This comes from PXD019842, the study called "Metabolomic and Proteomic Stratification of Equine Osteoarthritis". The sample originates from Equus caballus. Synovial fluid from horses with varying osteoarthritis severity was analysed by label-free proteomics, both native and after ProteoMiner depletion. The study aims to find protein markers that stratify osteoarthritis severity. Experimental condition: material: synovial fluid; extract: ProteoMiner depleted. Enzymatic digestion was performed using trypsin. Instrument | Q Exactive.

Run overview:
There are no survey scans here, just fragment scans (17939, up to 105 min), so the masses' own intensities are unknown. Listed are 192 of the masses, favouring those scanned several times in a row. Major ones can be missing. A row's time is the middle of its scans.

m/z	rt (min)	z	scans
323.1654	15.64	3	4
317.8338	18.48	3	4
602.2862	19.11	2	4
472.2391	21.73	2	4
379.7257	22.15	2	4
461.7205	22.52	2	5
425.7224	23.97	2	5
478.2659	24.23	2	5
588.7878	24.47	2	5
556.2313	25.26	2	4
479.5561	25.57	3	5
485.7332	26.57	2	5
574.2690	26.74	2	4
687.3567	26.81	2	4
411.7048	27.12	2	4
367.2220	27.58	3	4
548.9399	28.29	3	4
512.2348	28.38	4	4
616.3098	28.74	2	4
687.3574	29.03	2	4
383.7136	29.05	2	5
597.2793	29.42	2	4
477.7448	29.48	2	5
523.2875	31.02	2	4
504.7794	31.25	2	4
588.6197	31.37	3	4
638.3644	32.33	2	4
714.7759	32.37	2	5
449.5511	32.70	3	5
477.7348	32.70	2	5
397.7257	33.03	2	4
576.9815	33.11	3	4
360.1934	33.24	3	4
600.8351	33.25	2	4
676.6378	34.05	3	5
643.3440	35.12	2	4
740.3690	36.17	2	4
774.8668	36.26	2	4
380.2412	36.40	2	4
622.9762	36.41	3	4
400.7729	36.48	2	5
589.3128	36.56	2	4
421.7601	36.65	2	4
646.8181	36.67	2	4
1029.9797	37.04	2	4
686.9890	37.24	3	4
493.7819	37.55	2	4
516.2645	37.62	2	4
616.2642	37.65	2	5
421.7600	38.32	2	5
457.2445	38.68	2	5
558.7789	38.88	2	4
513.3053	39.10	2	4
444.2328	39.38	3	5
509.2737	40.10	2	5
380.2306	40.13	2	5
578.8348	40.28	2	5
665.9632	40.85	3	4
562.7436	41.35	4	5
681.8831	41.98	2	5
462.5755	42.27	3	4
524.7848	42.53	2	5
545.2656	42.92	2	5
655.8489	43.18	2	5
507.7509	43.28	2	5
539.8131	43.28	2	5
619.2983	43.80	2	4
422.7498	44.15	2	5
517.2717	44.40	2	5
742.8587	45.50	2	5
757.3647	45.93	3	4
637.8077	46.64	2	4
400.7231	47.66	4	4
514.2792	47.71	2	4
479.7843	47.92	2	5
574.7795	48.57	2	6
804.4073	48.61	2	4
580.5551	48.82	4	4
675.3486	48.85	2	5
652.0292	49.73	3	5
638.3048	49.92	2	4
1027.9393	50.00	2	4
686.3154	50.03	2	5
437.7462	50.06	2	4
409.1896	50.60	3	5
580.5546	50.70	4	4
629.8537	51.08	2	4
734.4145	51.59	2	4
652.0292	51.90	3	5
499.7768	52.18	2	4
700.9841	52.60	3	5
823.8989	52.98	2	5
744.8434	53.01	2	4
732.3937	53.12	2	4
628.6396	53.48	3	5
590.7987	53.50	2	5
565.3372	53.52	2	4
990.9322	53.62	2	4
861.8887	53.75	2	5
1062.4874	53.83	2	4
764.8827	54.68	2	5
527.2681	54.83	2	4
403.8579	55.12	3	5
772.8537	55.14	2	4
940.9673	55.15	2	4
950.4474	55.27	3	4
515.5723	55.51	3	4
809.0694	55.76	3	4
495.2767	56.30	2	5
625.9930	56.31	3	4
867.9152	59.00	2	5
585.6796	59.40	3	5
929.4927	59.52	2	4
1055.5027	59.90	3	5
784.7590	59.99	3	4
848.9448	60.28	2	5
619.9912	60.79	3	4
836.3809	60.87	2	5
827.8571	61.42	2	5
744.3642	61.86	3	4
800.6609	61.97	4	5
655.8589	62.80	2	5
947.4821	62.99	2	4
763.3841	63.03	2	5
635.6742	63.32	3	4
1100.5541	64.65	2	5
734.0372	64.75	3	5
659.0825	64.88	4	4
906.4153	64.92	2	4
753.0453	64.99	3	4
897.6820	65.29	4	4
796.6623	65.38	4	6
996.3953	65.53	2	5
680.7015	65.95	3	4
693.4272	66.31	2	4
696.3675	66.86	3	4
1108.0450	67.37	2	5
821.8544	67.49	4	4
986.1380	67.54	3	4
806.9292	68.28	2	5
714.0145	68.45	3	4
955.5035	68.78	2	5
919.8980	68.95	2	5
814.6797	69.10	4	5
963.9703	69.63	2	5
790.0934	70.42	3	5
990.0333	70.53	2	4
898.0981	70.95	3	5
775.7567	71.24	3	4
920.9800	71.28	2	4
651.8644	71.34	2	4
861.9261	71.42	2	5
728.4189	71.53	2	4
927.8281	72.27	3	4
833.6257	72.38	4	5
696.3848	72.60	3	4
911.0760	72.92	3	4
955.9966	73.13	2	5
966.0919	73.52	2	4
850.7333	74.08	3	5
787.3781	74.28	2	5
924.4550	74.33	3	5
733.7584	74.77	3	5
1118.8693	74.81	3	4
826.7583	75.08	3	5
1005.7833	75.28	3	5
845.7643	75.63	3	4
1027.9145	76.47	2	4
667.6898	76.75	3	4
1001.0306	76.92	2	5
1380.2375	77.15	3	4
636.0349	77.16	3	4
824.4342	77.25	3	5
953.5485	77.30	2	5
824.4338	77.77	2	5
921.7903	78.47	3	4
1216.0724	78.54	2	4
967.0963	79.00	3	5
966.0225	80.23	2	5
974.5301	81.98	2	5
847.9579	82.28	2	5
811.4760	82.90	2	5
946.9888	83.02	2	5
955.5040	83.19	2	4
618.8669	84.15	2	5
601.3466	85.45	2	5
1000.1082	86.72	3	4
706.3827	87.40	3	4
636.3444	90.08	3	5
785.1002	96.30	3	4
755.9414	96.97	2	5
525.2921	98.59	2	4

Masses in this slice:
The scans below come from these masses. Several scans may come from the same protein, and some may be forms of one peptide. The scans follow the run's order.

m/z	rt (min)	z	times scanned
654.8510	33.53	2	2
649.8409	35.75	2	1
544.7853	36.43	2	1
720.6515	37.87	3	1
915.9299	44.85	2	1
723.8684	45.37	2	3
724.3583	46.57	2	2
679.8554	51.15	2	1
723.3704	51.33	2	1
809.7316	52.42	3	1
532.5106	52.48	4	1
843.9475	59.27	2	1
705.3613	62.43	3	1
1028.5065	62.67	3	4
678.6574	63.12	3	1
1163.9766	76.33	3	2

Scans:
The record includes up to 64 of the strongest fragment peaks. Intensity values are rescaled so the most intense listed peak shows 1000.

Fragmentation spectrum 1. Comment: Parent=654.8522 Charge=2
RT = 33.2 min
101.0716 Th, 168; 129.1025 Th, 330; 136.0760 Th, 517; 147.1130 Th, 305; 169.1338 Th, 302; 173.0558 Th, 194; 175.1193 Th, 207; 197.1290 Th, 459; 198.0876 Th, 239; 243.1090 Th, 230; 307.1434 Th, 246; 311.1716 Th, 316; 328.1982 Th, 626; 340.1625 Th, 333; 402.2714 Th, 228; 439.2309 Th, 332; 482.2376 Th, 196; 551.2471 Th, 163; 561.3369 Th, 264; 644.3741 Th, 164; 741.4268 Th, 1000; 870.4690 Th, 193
Assignments: 147.1130 [y1] | 402.2714 [y4] | 644.3741 [y7] | 741.4268 [y8] | 870.4690 [y9] | 197.1290 [b2] | 311.1716 [b3] | 439.2309 [b4] | 129.1025 [y1-H2O] | 551.2471 [b5-NH3] | 169.1338 [a2] | 243.1090 [int. NQ] | 340.1625 [int. PGGQ] | 482.2376 [int. PGGQAA] | 101.0716 [imm(Q)]
Best hit: (+26)-LGNQEPGGQAALK
Match probability: 85%
Not ruled out: something else - 15%
From: Serpin family F member 2 (SERPINF2, A0A9L0TER8)

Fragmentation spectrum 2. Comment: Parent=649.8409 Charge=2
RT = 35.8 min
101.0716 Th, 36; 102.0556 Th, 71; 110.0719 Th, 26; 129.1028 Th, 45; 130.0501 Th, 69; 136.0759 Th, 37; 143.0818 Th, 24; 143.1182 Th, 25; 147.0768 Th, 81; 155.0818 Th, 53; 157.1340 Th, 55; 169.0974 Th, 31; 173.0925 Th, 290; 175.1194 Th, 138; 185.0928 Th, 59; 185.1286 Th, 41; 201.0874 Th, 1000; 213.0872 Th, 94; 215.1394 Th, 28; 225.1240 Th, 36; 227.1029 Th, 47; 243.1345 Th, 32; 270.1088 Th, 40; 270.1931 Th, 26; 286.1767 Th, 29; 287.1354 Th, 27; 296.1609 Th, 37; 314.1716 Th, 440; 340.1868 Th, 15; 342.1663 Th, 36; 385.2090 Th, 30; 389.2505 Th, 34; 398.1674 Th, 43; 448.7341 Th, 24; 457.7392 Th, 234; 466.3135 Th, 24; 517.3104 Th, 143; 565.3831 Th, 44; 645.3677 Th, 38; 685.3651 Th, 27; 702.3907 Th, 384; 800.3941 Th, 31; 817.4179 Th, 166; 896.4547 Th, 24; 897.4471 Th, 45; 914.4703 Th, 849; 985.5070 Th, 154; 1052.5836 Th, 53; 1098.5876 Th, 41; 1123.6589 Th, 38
Assignments: 175.1194 [y1] | 389.2505 [y3] | 517.3104 [y5] | 645.3677 [y6] | 702.3907 [y7] | 817.4179 [y8] | 914.4703 [y9] | 457.7392 [y9 2+] | 985.5070 [y10] | 1098.5876 [y11] | 201.0874 [b2] | 314.1716 [b3] | 385.2090 [b4] | 270.1931 [y2-H2O] | 685.3651 [y7-NH3] | 800.3941 [y8-NH3] | 896.4547 [y9-H2O] | 897.4471 [y9-NH3] | 448.7341 [y9-H2O 2+] | 296.1609 [b3-H2O] | 173.0925 [a2] | 286.1767 [a3] | 157.1340 [int. LA-CO] | 169.0974 [int. AP] | 185.0928 [int. PD-CO] | 185.1286 [int. LA] | 213.0872 [int. PD] | 215.1394 [int. TL] | 225.1240 [int. EL-H2O] | 243.1345 [int. EL] | 270.1088 [int. PDG] | 398.1674 [int. PDGQ] | 101.0716 [imm(Q)] | 102.0556 [imm(E)]
Best hit: AELAPDGQGATLR
Match probability: 99%
From: BPI fold containing family A member 2 (BPIFA2, F7DU87)

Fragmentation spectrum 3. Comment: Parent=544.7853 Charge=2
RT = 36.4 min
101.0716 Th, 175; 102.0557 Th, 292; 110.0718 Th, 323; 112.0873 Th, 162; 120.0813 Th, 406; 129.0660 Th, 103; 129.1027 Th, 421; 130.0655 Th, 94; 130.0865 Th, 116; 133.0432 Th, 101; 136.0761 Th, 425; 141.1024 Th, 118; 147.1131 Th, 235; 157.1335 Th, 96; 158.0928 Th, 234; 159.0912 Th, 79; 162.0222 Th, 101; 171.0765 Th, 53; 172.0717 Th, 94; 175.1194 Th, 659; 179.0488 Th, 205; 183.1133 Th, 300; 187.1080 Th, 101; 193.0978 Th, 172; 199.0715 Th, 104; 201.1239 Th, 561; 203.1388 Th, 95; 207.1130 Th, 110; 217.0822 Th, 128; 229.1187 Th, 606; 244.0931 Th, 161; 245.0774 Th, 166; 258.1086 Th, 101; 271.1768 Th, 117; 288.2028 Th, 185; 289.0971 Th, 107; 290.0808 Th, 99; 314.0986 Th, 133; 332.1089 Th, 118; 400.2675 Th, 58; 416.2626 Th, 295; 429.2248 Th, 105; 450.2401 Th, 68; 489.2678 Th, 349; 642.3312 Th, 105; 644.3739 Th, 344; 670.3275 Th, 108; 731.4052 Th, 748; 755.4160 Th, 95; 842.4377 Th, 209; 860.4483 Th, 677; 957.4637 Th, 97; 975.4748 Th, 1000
Assignments: 175.1194 [y1] | 288.2028 [y2] | 416.2626 [y4] | 731.4052 [y7] | 860.4483 [y8] | 975.4748 [y9] | 229.1187 [b2] | 158.0928 [y1-NH3] | 271.1768 [y2-NH3] | 842.4377 [y8-H2O] | 957.4637 [y9-H2O] | 201.1239 [a2] | 101.0716 [int. GA-CO] | 129.0660 [int. GA] | 217.0822 [int. DE-CO] | 245.0774 [int. DE] | 314.0986 [int. EDS-H2O] | 332.1089 [int. EDS] | 102.0557 [imm(E)] | 112.0873 [imm(R-NH3)]
Best hit: LDEDSLGALR
Match probability: 98%
From: StAR related lipid transfer domain containing 8 (STARD8, A0A3Q2H547)

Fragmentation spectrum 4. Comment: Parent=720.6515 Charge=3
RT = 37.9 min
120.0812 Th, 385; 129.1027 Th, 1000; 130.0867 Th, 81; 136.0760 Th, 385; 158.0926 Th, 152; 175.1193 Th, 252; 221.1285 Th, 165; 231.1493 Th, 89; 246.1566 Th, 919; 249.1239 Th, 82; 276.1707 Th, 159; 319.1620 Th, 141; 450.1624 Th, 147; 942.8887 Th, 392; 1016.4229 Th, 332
Assignments: 175.1193 [y1] | 246.1566 [y2] | 942.8887 [y15 2+] | 1016.4229 [y16 2+] | 276.1707 [b2] | 158.0926 [y1-NH3] | 221.1285 [int. FT-CO] | 249.1239 [int. FT] | 120.0812 [imm(F)]
Best hit: KFTFEEAEEEC(cam)ENRDAR
Match probability: 90%
From: Versican core protein (VCAN, A0A5F5PVK6)

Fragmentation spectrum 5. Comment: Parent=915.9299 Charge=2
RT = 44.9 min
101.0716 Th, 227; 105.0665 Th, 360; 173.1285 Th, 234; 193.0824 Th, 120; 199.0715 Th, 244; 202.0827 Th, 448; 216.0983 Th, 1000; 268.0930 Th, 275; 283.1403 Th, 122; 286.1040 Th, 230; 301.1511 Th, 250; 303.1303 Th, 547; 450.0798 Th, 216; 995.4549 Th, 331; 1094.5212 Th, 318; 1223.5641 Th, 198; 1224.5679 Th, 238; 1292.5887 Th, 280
Assignments: 193.0824 [y2] | 202.0827 [b2] | 301.1511 [b3] | 995.4549 [b9] | 1094.5212 [b10] | 1223.5641 [b11] | 303.1303 [y3-H2O] | 283.1403 [b3-H2O] | 1292.5887 [b12-H2O] | 216.0983 [int. SQ] | 101.0716 [imm(Q)] | 1224.5679 [b11 M+1]
Best hit: NSVNELSHNVESISQSS
Match probability: 90%
From: Fibrinogen beta chain (FGB, F6PH38)

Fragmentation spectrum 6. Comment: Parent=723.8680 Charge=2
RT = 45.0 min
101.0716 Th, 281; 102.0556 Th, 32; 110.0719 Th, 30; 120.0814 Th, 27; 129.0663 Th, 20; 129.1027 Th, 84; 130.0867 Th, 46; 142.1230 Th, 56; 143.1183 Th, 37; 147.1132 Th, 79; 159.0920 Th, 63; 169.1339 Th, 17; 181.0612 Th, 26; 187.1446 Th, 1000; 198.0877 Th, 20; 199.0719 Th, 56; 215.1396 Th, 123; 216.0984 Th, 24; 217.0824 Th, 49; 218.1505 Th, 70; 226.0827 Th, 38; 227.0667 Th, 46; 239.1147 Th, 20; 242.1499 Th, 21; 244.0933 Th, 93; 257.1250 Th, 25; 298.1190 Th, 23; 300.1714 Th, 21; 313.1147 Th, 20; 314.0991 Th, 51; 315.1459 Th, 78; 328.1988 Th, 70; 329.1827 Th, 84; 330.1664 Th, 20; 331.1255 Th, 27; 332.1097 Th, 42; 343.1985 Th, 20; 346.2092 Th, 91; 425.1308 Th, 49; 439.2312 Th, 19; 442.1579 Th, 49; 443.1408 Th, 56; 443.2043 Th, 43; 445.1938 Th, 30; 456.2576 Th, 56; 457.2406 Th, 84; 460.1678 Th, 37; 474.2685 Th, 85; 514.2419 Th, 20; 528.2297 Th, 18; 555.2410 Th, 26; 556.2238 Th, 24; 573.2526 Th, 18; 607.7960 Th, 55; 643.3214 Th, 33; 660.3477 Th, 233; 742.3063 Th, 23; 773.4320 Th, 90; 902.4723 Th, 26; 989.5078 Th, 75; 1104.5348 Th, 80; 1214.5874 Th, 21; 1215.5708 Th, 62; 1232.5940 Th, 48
Assignments: 147.1132 [y1] | 218.1505 [y2] | 346.2092 [y3] | 474.2685 [y4] | 660.3477 [y5] | 773.4320 [y6] | 902.4723 [y7] | 989.5078 [y8] | 1104.5348 [y9] | 1232.5940 [y10] | 215.1396 [b2] | 343.1985 [b3] | 129.1027 [y1-H2O] | 130.0867 [y1-NH3] | 328.1988 [y3-H2O] | 329.1827 [y3-NH3] | 456.2576 [y4-H2O] | 457.2406 [y4-NH3] | 643.3214 [y5-NH3] | 1214.5874 [y10-H2O] | 1215.5708 [y10-NH3] | 607.7960 [y10-H2O 2+] | 528.2297 [b5-NH3] | 187.1446 [a2] | 199.0719 [int. SE-H2O] | 216.0984 [int. QD-CO] | 217.0824 [int. SE] | 242.1499 [int. IQ] | 244.0933 [int. QD] | 257.1250 [int. QQ] | 300.1714 [int. IW] | 313.1147 [int. QDS-H2O] | 314.0991 [int. DSE-H2O] | 315.1459 [int. WQ] | 330.1664 [int. SEI] | 331.1255 [int. QDS] | 332.1097 [int. DSE] | 443.2043 [int. WQQ] | 445.1938 [int. DSEI] | 460.1678 [int. QDSE] | 514.2419 [int. WQQA] | 101.0716 [imm(Q)] | 102.0556 [imm(E)] | 159.0920 [imm(W)]
Best hit: TIQDSEIWQQAK
Match probability: 99%
From: BPI fold containing family A member 2 (BPIFA2, F7DU87)

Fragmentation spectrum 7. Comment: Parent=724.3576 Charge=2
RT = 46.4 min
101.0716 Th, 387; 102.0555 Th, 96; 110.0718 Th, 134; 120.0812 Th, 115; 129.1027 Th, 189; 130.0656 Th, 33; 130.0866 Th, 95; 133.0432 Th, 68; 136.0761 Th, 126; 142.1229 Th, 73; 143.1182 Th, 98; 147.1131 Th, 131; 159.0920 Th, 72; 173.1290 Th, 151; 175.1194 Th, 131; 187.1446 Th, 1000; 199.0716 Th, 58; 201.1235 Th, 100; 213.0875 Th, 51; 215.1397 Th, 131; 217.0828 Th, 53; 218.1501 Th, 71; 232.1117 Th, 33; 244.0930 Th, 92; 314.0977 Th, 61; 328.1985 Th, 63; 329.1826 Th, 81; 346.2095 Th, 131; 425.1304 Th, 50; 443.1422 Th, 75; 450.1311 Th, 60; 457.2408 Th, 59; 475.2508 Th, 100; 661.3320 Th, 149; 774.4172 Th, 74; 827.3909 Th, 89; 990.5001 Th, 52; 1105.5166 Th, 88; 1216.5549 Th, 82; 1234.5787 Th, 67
Relative to scan 6, this peptide measures about 0.98 Da heavier. Recurring here: that scan's b2, y1, y2 and y3. Moved by the same mass: scan 6's y4 to 475.2508, y5 to 661.3320, y6 to 774.4172, y8 to 990.5001, y9 to 1105.5166.
Assignments: 147.1131 [y1] | 218.1501 [y2] | 346.2095 [y3] | 475.2508 [y4] | 661.3320 [y5] | 774.4172 [y6] | 990.5001 [y8] | 1105.5166 [y9] | 215.1397 [b2] | 129.1027 [y1-H2O] | 130.0866 [y1-NH3] | 201.1235 [y2-NH3] | 328.1985 [y3-H2O] | 329.1826 [y3-NH3] | 457.2408 [y4-H2O] | 1216.5549 [y10-NH3] | 187.1446 [a2] | 199.0716 [int. SE-H2O] | 217.0828 [int. SE] | 244.0930 [int. QD] | 101.0716 [imm(Q)] | 102.0555 [imm(E)] | 159.0920 [imm(W)]
Best hit: TIQDSEIWQ(deam)QAK
Match probability: 99%
From: BPI fold containing family A member 2 (BPIFA2, F7DU87)

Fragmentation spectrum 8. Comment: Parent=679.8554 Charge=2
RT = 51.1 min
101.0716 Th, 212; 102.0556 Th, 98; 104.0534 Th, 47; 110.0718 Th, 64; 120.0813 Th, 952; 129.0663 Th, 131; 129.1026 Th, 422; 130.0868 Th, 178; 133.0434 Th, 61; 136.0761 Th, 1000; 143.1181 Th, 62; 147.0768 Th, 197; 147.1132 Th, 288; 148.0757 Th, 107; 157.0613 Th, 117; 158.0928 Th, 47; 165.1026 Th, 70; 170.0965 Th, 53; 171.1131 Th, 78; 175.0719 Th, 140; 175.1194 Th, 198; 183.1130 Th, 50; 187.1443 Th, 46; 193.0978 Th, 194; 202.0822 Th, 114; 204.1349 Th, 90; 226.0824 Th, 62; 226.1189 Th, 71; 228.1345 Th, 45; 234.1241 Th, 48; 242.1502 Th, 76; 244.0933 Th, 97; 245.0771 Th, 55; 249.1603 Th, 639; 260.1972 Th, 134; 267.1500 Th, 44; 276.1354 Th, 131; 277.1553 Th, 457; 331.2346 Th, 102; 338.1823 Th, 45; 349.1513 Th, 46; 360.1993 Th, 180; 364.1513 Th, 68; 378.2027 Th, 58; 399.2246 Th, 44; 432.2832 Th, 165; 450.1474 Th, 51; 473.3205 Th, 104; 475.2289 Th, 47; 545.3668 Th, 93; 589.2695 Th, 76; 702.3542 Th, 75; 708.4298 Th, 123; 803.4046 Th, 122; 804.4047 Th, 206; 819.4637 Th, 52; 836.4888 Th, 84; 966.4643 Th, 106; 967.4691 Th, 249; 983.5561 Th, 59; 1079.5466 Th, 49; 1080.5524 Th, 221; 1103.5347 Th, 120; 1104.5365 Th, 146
Assignments: 147.1132 [y1] | 260.1972 [y2] | 331.2346 [y3] | 432.2832 [y4] | 545.3668 [y5] | 708.4298 [y6] | 836.4888 [y7] | 983.5561 [y8] | 175.0719 [b2] | 129.1026 [y1-H2O] | 130.0868 [y1-NH3] | 819.4637 [y7-NH3] | 157.0613 [b2-H2O] | 244.0933 [b3-H2O] | 147.0768 [a2] | 202.0822 [int. SN] | 249.1603 [int. YI-CO] | 276.1354 [int. FQ] | 277.1553 [int. YI] | 349.1513 [int. SNF] | 378.2027 [int. YIT] | 101.0716 [imm(Q)] | 120.0813 [imm(F)] | 136.0761 [imm(Y)]
Best hit: SSSNFQYITALK
Match probability: 99%
From: Fibrinogen beta chain (FGB, F6PH38)

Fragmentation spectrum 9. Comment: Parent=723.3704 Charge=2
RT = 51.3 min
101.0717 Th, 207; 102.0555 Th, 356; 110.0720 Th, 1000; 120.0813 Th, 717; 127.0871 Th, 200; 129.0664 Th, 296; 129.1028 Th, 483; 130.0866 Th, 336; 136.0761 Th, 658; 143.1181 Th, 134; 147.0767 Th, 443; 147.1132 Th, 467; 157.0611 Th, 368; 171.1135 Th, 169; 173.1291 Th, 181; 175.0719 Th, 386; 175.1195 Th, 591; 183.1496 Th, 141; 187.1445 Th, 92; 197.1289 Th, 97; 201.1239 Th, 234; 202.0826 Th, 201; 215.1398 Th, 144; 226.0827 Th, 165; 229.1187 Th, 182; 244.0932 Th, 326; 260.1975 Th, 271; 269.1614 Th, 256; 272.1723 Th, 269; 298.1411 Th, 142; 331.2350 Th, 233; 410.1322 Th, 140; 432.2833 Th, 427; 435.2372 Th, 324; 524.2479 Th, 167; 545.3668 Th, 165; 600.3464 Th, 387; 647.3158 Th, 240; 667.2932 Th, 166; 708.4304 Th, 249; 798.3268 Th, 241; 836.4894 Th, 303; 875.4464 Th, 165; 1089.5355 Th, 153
Against scan 8, the neutral mass is about 87.03 Da heavier. Shared peaks include scan 8's b2, y1, y2, y3, y4, y5, y6 and y7.
Assignments: 147.1132 [y1] | 260.1975 [y2] | 331.2350 [y3] | 432.2833 [y4] | 545.3668 [y5] | 708.4304 [y6] | 836.4894 [y7] | 175.0719 [b2] | 129.1028 [y1-H2O] | 130.0866 [y1-NH3] | 157.0611 [b2-H2O] | 244.0932 [b3-H2O] | 147.0767 [a2] | 187.1445 [int. IT-CO] | 197.1289 [int. IT-H2O] | 202.0826 [int. SN] | 215.1398 [int. IT] | 101.0717 [imm(Q)] | 120.0813 [imm(F)] | 136.0761 [imm(Y)]
Best hit: SSSSNFQYITALK
Match probability: 99%
From: Fibrinogen beta chain (FGB, F6PH38)

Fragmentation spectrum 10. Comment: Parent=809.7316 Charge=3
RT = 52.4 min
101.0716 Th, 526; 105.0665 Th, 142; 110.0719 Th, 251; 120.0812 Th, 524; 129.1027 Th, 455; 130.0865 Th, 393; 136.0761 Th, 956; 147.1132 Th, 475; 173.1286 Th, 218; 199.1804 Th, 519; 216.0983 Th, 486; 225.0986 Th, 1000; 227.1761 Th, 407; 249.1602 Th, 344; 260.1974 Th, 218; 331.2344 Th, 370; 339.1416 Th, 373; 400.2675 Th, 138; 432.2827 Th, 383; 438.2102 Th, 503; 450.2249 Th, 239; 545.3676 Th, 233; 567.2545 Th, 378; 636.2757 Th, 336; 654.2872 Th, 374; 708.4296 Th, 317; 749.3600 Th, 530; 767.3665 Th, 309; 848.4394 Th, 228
Relative to scan 9, the neutral mass is about 981.45 Da heavier. Recurring here: that scan's y1, y2, y3, y4, y5 and y6.
Assignments: 147.1132 [y1] | 260.1974 [y2] | 331.2344 [y3] | 432.2827 [y4] | 545.3676 [y5] | 708.4296 [y6] | 225.0986 [b2] | 339.1416 [b3] | 438.2102 [b4] | 567.2545 [b5] | 654.2872 [b6] | 767.3665 [b7] | 129.1027 [y1-H2O] | 130.0865 [y1-NH3] | 636.2757 [b6-H2O] | 749.3600 [b7-H2O] | 216.0983 [int. SQ] | 101.0716 [imm(Q)] | 110.0719 [imm(H)] | 120.0812 [imm(F)] | 136.0761 [imm(Y)]
Best hit: SHNVESISQSSSSNFQYITALK
Match probability: 99%
From: Fibrinogen beta chain (FGB, F6PH38)

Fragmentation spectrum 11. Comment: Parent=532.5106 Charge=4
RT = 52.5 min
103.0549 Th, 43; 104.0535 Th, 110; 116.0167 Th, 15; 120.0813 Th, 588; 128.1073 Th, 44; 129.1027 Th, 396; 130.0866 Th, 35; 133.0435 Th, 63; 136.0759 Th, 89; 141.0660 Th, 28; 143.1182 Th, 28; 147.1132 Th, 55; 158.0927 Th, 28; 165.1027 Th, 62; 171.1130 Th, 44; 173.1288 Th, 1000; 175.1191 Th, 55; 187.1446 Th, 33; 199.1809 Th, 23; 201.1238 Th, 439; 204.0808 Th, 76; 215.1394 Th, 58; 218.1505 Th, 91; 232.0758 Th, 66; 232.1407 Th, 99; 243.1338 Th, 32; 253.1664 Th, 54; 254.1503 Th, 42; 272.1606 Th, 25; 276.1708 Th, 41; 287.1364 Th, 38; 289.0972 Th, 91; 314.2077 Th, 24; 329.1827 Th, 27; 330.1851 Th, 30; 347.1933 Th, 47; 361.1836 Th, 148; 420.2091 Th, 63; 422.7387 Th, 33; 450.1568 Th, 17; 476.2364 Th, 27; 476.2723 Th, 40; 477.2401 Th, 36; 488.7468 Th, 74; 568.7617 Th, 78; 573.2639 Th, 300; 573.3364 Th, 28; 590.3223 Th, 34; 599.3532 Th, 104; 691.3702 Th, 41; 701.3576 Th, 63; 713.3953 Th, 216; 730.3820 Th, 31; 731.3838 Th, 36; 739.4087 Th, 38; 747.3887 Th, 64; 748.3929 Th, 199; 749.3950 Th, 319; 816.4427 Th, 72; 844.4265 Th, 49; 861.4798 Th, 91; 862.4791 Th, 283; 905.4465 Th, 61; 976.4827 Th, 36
Assignments: 175.1191 [y1] | 232.1407 [y2] | 361.1836 [y3] | 573.2639 [y5] | 287.1364 [y5 2+] | 701.3576 [y6] | 905.4465 [y8] | 976.4827 [y9] | 488.7468 [y9 2+] | 568.7617 [y10 2+] | 599.3532 [b5] | 713.3953 [b6] | 158.0927 [y1-NH3] | 253.1664 [b2-NH3] | 289.0972 [int. C(cam)AG] | 104.0535 [imm(M)] | 120.0813 [imm(F)] | 133.0435 [imm(C(cam))]
Best hit: IRITDNMFC(cam)AGFKPDEGR
Match probability: 99%
From: Prothrombin (F2, F7BFJ1)

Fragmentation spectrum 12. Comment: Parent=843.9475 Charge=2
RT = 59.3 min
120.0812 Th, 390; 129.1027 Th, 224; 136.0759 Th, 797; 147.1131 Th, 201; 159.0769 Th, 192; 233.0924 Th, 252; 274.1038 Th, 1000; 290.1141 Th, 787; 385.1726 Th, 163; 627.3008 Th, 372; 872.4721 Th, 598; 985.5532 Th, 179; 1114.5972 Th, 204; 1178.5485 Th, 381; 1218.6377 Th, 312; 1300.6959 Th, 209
Assignments: 147.1131 [y1] | 872.4721 [y8] | 985.5532 [y9] | 1114.5972 [y10] | 1300.6959 [y12] | 159.0769 [b2] | 274.1038 [b3] | 129.1027 [y1-H2O] | 385.1726 [int. PSAE] | 627.3008 [int. PSAELE]
Best hit: TGDLSVELPSAELEVK
Match probability: 90%
From: AHNAK nucleoprotein 2 (A0A5F5PN84)

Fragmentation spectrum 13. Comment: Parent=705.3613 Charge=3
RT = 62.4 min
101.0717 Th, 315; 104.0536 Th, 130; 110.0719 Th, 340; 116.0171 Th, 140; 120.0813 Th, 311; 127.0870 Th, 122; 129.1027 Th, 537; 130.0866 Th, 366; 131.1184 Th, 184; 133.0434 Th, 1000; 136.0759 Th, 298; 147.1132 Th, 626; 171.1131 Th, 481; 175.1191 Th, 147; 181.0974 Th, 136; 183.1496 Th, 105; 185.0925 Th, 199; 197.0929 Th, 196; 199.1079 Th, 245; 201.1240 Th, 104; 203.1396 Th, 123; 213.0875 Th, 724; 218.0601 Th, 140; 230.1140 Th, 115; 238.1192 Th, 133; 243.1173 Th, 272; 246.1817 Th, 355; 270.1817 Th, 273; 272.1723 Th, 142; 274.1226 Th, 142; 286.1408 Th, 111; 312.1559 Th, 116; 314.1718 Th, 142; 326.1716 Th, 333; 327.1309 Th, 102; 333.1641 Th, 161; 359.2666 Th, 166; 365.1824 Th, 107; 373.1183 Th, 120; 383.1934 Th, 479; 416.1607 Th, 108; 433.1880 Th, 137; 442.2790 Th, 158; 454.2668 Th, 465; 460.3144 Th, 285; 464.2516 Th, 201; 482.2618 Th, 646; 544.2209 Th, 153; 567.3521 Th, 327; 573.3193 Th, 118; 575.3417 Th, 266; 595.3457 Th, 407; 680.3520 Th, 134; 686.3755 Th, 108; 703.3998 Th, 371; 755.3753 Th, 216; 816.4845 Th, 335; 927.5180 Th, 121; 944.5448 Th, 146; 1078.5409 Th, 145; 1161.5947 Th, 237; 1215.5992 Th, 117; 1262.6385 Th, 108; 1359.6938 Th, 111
Assignments: 147.1132 [y1] | 246.1817 [y2] | 359.2666 [y3] | 460.3144 [y4] | 575.3417 [y5] | 703.3998 [y6] | 816.4845 [y7] | 944.5448 [y8] | 1161.5947 [y10] | 1262.6385 [y11] | 1359.6938 [y12] | 680.3520 [y12 2+] | 213.0875 [b2] | 326.1716 [b3] | 383.1934 [b4] | 482.2618 [b5] | 595.3457 [b6] | 755.3753 [b7] | 129.1027 [y1-H2O] | 130.0866 [y1-NH3] | 686.3755 [y6-NH3] | 927.5180 [y8-NH3] | 365.1824 [b4-H2O] | 464.2516 [b5-H2O] | 185.0925 [a2] | 454.2668 [a5] | 567.3521 [a6] | 171.1131 [int. LG] | 181.0974 [int. PT-H2O] | 199.1079 [int. PT] | 218.0601 [int. GC(cam)] | 270.1817 [int. LGV] | 274.1226 [int. LC(cam)] | 286.1408 [int. DLG] | 416.1607 [int. C(cam)PTG] | 544.2209 [int. PTGC(cam)Q] | 101.0717 [imm(Q)] | 133.0434 [imm(C(cam))]
Best hit: PDLGVLC(cam)PTGC(cam)QLQDTLVK
Match probability: 99%
From: Fibrinogen beta chain (FGB, F6PH38)

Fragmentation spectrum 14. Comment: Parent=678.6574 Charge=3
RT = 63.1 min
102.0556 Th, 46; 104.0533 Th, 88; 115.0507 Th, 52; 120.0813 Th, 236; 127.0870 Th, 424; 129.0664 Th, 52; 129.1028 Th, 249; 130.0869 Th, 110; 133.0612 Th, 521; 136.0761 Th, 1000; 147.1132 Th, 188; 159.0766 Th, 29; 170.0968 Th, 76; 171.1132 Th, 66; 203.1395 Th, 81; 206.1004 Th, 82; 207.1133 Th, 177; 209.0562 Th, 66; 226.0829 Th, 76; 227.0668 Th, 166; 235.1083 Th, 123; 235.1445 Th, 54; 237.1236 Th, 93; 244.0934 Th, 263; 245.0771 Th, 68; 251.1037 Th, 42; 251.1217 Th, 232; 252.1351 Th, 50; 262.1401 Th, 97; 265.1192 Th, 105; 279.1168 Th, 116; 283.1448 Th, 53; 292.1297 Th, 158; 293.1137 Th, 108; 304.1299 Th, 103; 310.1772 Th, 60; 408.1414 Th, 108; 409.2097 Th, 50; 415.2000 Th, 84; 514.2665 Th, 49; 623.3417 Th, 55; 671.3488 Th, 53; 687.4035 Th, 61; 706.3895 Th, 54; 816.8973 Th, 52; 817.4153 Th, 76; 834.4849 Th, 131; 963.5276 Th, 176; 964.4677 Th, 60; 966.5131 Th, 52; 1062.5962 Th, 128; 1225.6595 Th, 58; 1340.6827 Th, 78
Assignments: 147.1132 [y1] | 262.1401 [y2] | 409.2097 [y3] | 834.4849 [y7] | 963.5276 [y8] | 1062.5962 [y9] | 1225.6595 [y10] | 1340.6827 [y11] | 816.8973 [y13 2+] | 244.0934 [b2] | 129.1028 [y1-H2O] | 130.0869 [y1-NH3] | 226.0829 [b2-H2O] | 227.0668 [b2-NH3] | 159.0766 [int. GT] | 171.1132 [int. GL] | 237.1236 [int. TY-CO] | 245.0771 [int. ED] | 265.1192 [int. TY] | 293.1137 [int. YE] | 408.1414 [int. YED] | 102.0556 [imm(E)] | 120.0813 [imm(F)] | 136.0761 [imm(Y)]
Best hit: DQGTYEDYVEGLRVFDK
Match probability: 99%
From: Myosin light polypeptide 6 (MYL6, A0A3Q2LC54)

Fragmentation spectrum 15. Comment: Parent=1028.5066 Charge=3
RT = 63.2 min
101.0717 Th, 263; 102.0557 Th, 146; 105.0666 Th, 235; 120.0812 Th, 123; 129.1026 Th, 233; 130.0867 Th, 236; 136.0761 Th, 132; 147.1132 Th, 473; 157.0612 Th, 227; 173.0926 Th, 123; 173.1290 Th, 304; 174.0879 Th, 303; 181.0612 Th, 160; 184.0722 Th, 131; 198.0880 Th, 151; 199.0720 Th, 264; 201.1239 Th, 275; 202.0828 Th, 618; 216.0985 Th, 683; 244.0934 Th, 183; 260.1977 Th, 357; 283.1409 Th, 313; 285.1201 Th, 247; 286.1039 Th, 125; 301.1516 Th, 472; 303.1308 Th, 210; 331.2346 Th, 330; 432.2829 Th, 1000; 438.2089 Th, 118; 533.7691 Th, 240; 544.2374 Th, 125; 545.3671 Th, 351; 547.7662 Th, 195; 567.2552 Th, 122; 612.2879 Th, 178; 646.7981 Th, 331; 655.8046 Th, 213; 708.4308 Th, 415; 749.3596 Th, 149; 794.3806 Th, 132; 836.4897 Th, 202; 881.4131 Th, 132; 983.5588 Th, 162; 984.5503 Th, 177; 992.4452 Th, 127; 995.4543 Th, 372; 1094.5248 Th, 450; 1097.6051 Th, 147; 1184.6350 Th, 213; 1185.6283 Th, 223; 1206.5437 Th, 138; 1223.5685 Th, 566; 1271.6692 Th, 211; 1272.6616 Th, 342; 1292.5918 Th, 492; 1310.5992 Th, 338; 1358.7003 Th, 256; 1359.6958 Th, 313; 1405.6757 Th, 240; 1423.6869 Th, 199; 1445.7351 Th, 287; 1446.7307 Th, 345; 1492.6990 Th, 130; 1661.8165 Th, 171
Relative to scan 10, this peptide measures about 656.32 Da heavier. Recurring here: that scan's y1, y2, y3, y4, y5 and y6. Shifted by that mass: scan 10's b2 to 881.4131 (b8 here), b3 to 995.4543 (b9 here), b4 to 1094.5248 (b10 here), b5 to 1223.5685 (b11 here), b6 to 1310.5992 (b12 here).
Assignments: 147.1132 [y1] | 260.1977 [y2] | 331.2346 [y3] | 432.2829 [y4] | 545.3671 [y5] | 708.4308 [y6] | 836.4897 [y7] | 983.5588 [y8] | 1097.6051 [y9] | 1184.6350 [y10] | 1271.6692 [y11] | 1358.7003 [y12] | 1445.7351 [y13] | 202.0828 [b2] | 301.1516 [b3] | 544.2374 [b5] | 881.4131 [b8] | 995.4543 [b9] | 1094.5248 [b10] | 547.7662 [b10 2+] | 1223.5685 [b11] | 612.2879 [b11 2+] | 1310.5992 [b12] | 655.8046 [b12 2+] | 1423.6869 [b13] | 129.1026 [y1-H2O] | 130.0867 [y1-NH3] | 184.0722 [b2-H2O] | 283.1409 [b3-H2O] | 1206.5437 [b11-NH3] | 1292.5918 [b12-H2O] | 646.7981 [b12-H2O 2+] | 1405.6757 [b13-H2O] | 1492.6990 [b14-H2O] | 174.0879 [a2] | 173.0926 [int. TA] | 173.1290 [int. LS-CO] | 198.0880 [int. SQ-H2O] | 201.1239 [int. LS] | 216.0985 [int. SQ] | 244.0934 [int. NE] | 285.1201 [int. SQS-H2O] | 303.1308 [int. SQS] | 438.2089 [int. SHNV] | 101.0717 [imm(Q)] | 102.0557 [imm(E)] | 120.0812 [imm(F)] | 136.0761 [imm(Y)] | 1185.6283 [y10 M+1] | 1359.6958 [y12 M+1] | 1446.7307 [y13 M+1]
Best hit: NSVNELSHNVESISQSSSSNFQYITALK
Match probability: 99%
From: Fibrinogen beta chain (FGB, F6PH38)

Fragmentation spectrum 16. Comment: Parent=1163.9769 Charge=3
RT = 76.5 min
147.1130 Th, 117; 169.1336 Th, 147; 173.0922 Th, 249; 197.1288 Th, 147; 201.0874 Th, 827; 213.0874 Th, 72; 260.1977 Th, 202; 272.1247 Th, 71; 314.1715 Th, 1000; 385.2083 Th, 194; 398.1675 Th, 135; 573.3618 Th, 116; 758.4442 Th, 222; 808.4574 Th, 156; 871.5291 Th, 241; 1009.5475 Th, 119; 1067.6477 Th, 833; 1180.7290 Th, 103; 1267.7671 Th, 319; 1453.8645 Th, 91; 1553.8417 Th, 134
Against scan 2, the neutral mass is about 2191.24 Da heavier. Shared peaks include that scan's b2, b3 and b4.
Assignments: 147.1130 [y1] | 260.1977 [y2] | 573.3618 [y5] | 758.4442 [y7] | 871.5291 [y8] | 1067.6477 [y10] | 1180.7290 [y11] | 1267.7671 [y12] | 1453.8645 [y14] | 201.0874 [b2] | 314.1715 [b3] | 385.2083 [b4] | 173.0922 [a2] | 169.1336 [int. PV-CO] | 197.1288 [int. PV] | 213.0874 [int. PD] | 398.1675 [int. PDGQ]
Best hit: AELAPDGQGATLRIPITC(cam)TASVSLPVIGQVVDLK
Match probability: 90%
From: BPI fold containing family A member 2 (BPIFA2, F7DU87)

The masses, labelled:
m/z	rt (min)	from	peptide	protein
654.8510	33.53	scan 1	(+26)-LGNQEPGGQAALK	SERPINF2
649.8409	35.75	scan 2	AELAPDGQGATLR	BPIFA2
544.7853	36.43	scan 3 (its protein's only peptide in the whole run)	LDEDSLGALR	STARD8 (rests on one peptide)
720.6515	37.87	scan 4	KFTFEEAEEEC(cam)ENRDAR	VCAN
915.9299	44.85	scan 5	NSVNELSHNVESISQSS	FGB
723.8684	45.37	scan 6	TIQDSEIWQQAK	BPIFA2
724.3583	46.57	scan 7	TIQDSEIWQ(deam)QAK	BPIFA2
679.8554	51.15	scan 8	SSSNFQYITALK	FGB
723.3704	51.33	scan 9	SSSSNFQYITALK	FGB
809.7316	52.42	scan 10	SHNVESISQSSSSNFQYITALK	FGB
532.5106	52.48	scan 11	IRITDNMFC(cam)AGFKPDEGR	Prothrombin (F7BFJ1)
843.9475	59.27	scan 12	TGDLSVELPSAELEVK	AHNAK nucleoprotein 2 (A0A5F5PN84)
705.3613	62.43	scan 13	PDLGVLC(cam)PTGC(cam)QLQDTLVK	FGB
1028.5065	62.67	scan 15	NSVNELSHNVESISQSSSSNFQYITALK	FGB
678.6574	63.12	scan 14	DQGTYEDYVEGLRVFDK	MYL6
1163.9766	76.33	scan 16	AELAPDGQGATLRIPITC(cam)TASVSLPVIGQVVDLK	BPIFA2

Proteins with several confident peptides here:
- Scans 2, 6, 7 and 16: 3 peptides of BPI fold containing family A member 2 (BPIFA2, F7DU87). These scans cover residues 64-75 and 114-147 of its 249 residues.
- Scans 5, 8, 9, 10, 13 and 15: 6 peptides of Fibrinogen beta chain (FGB, F6PH38). These scans cover residues 104-122 and 129-156 of its 495 residues.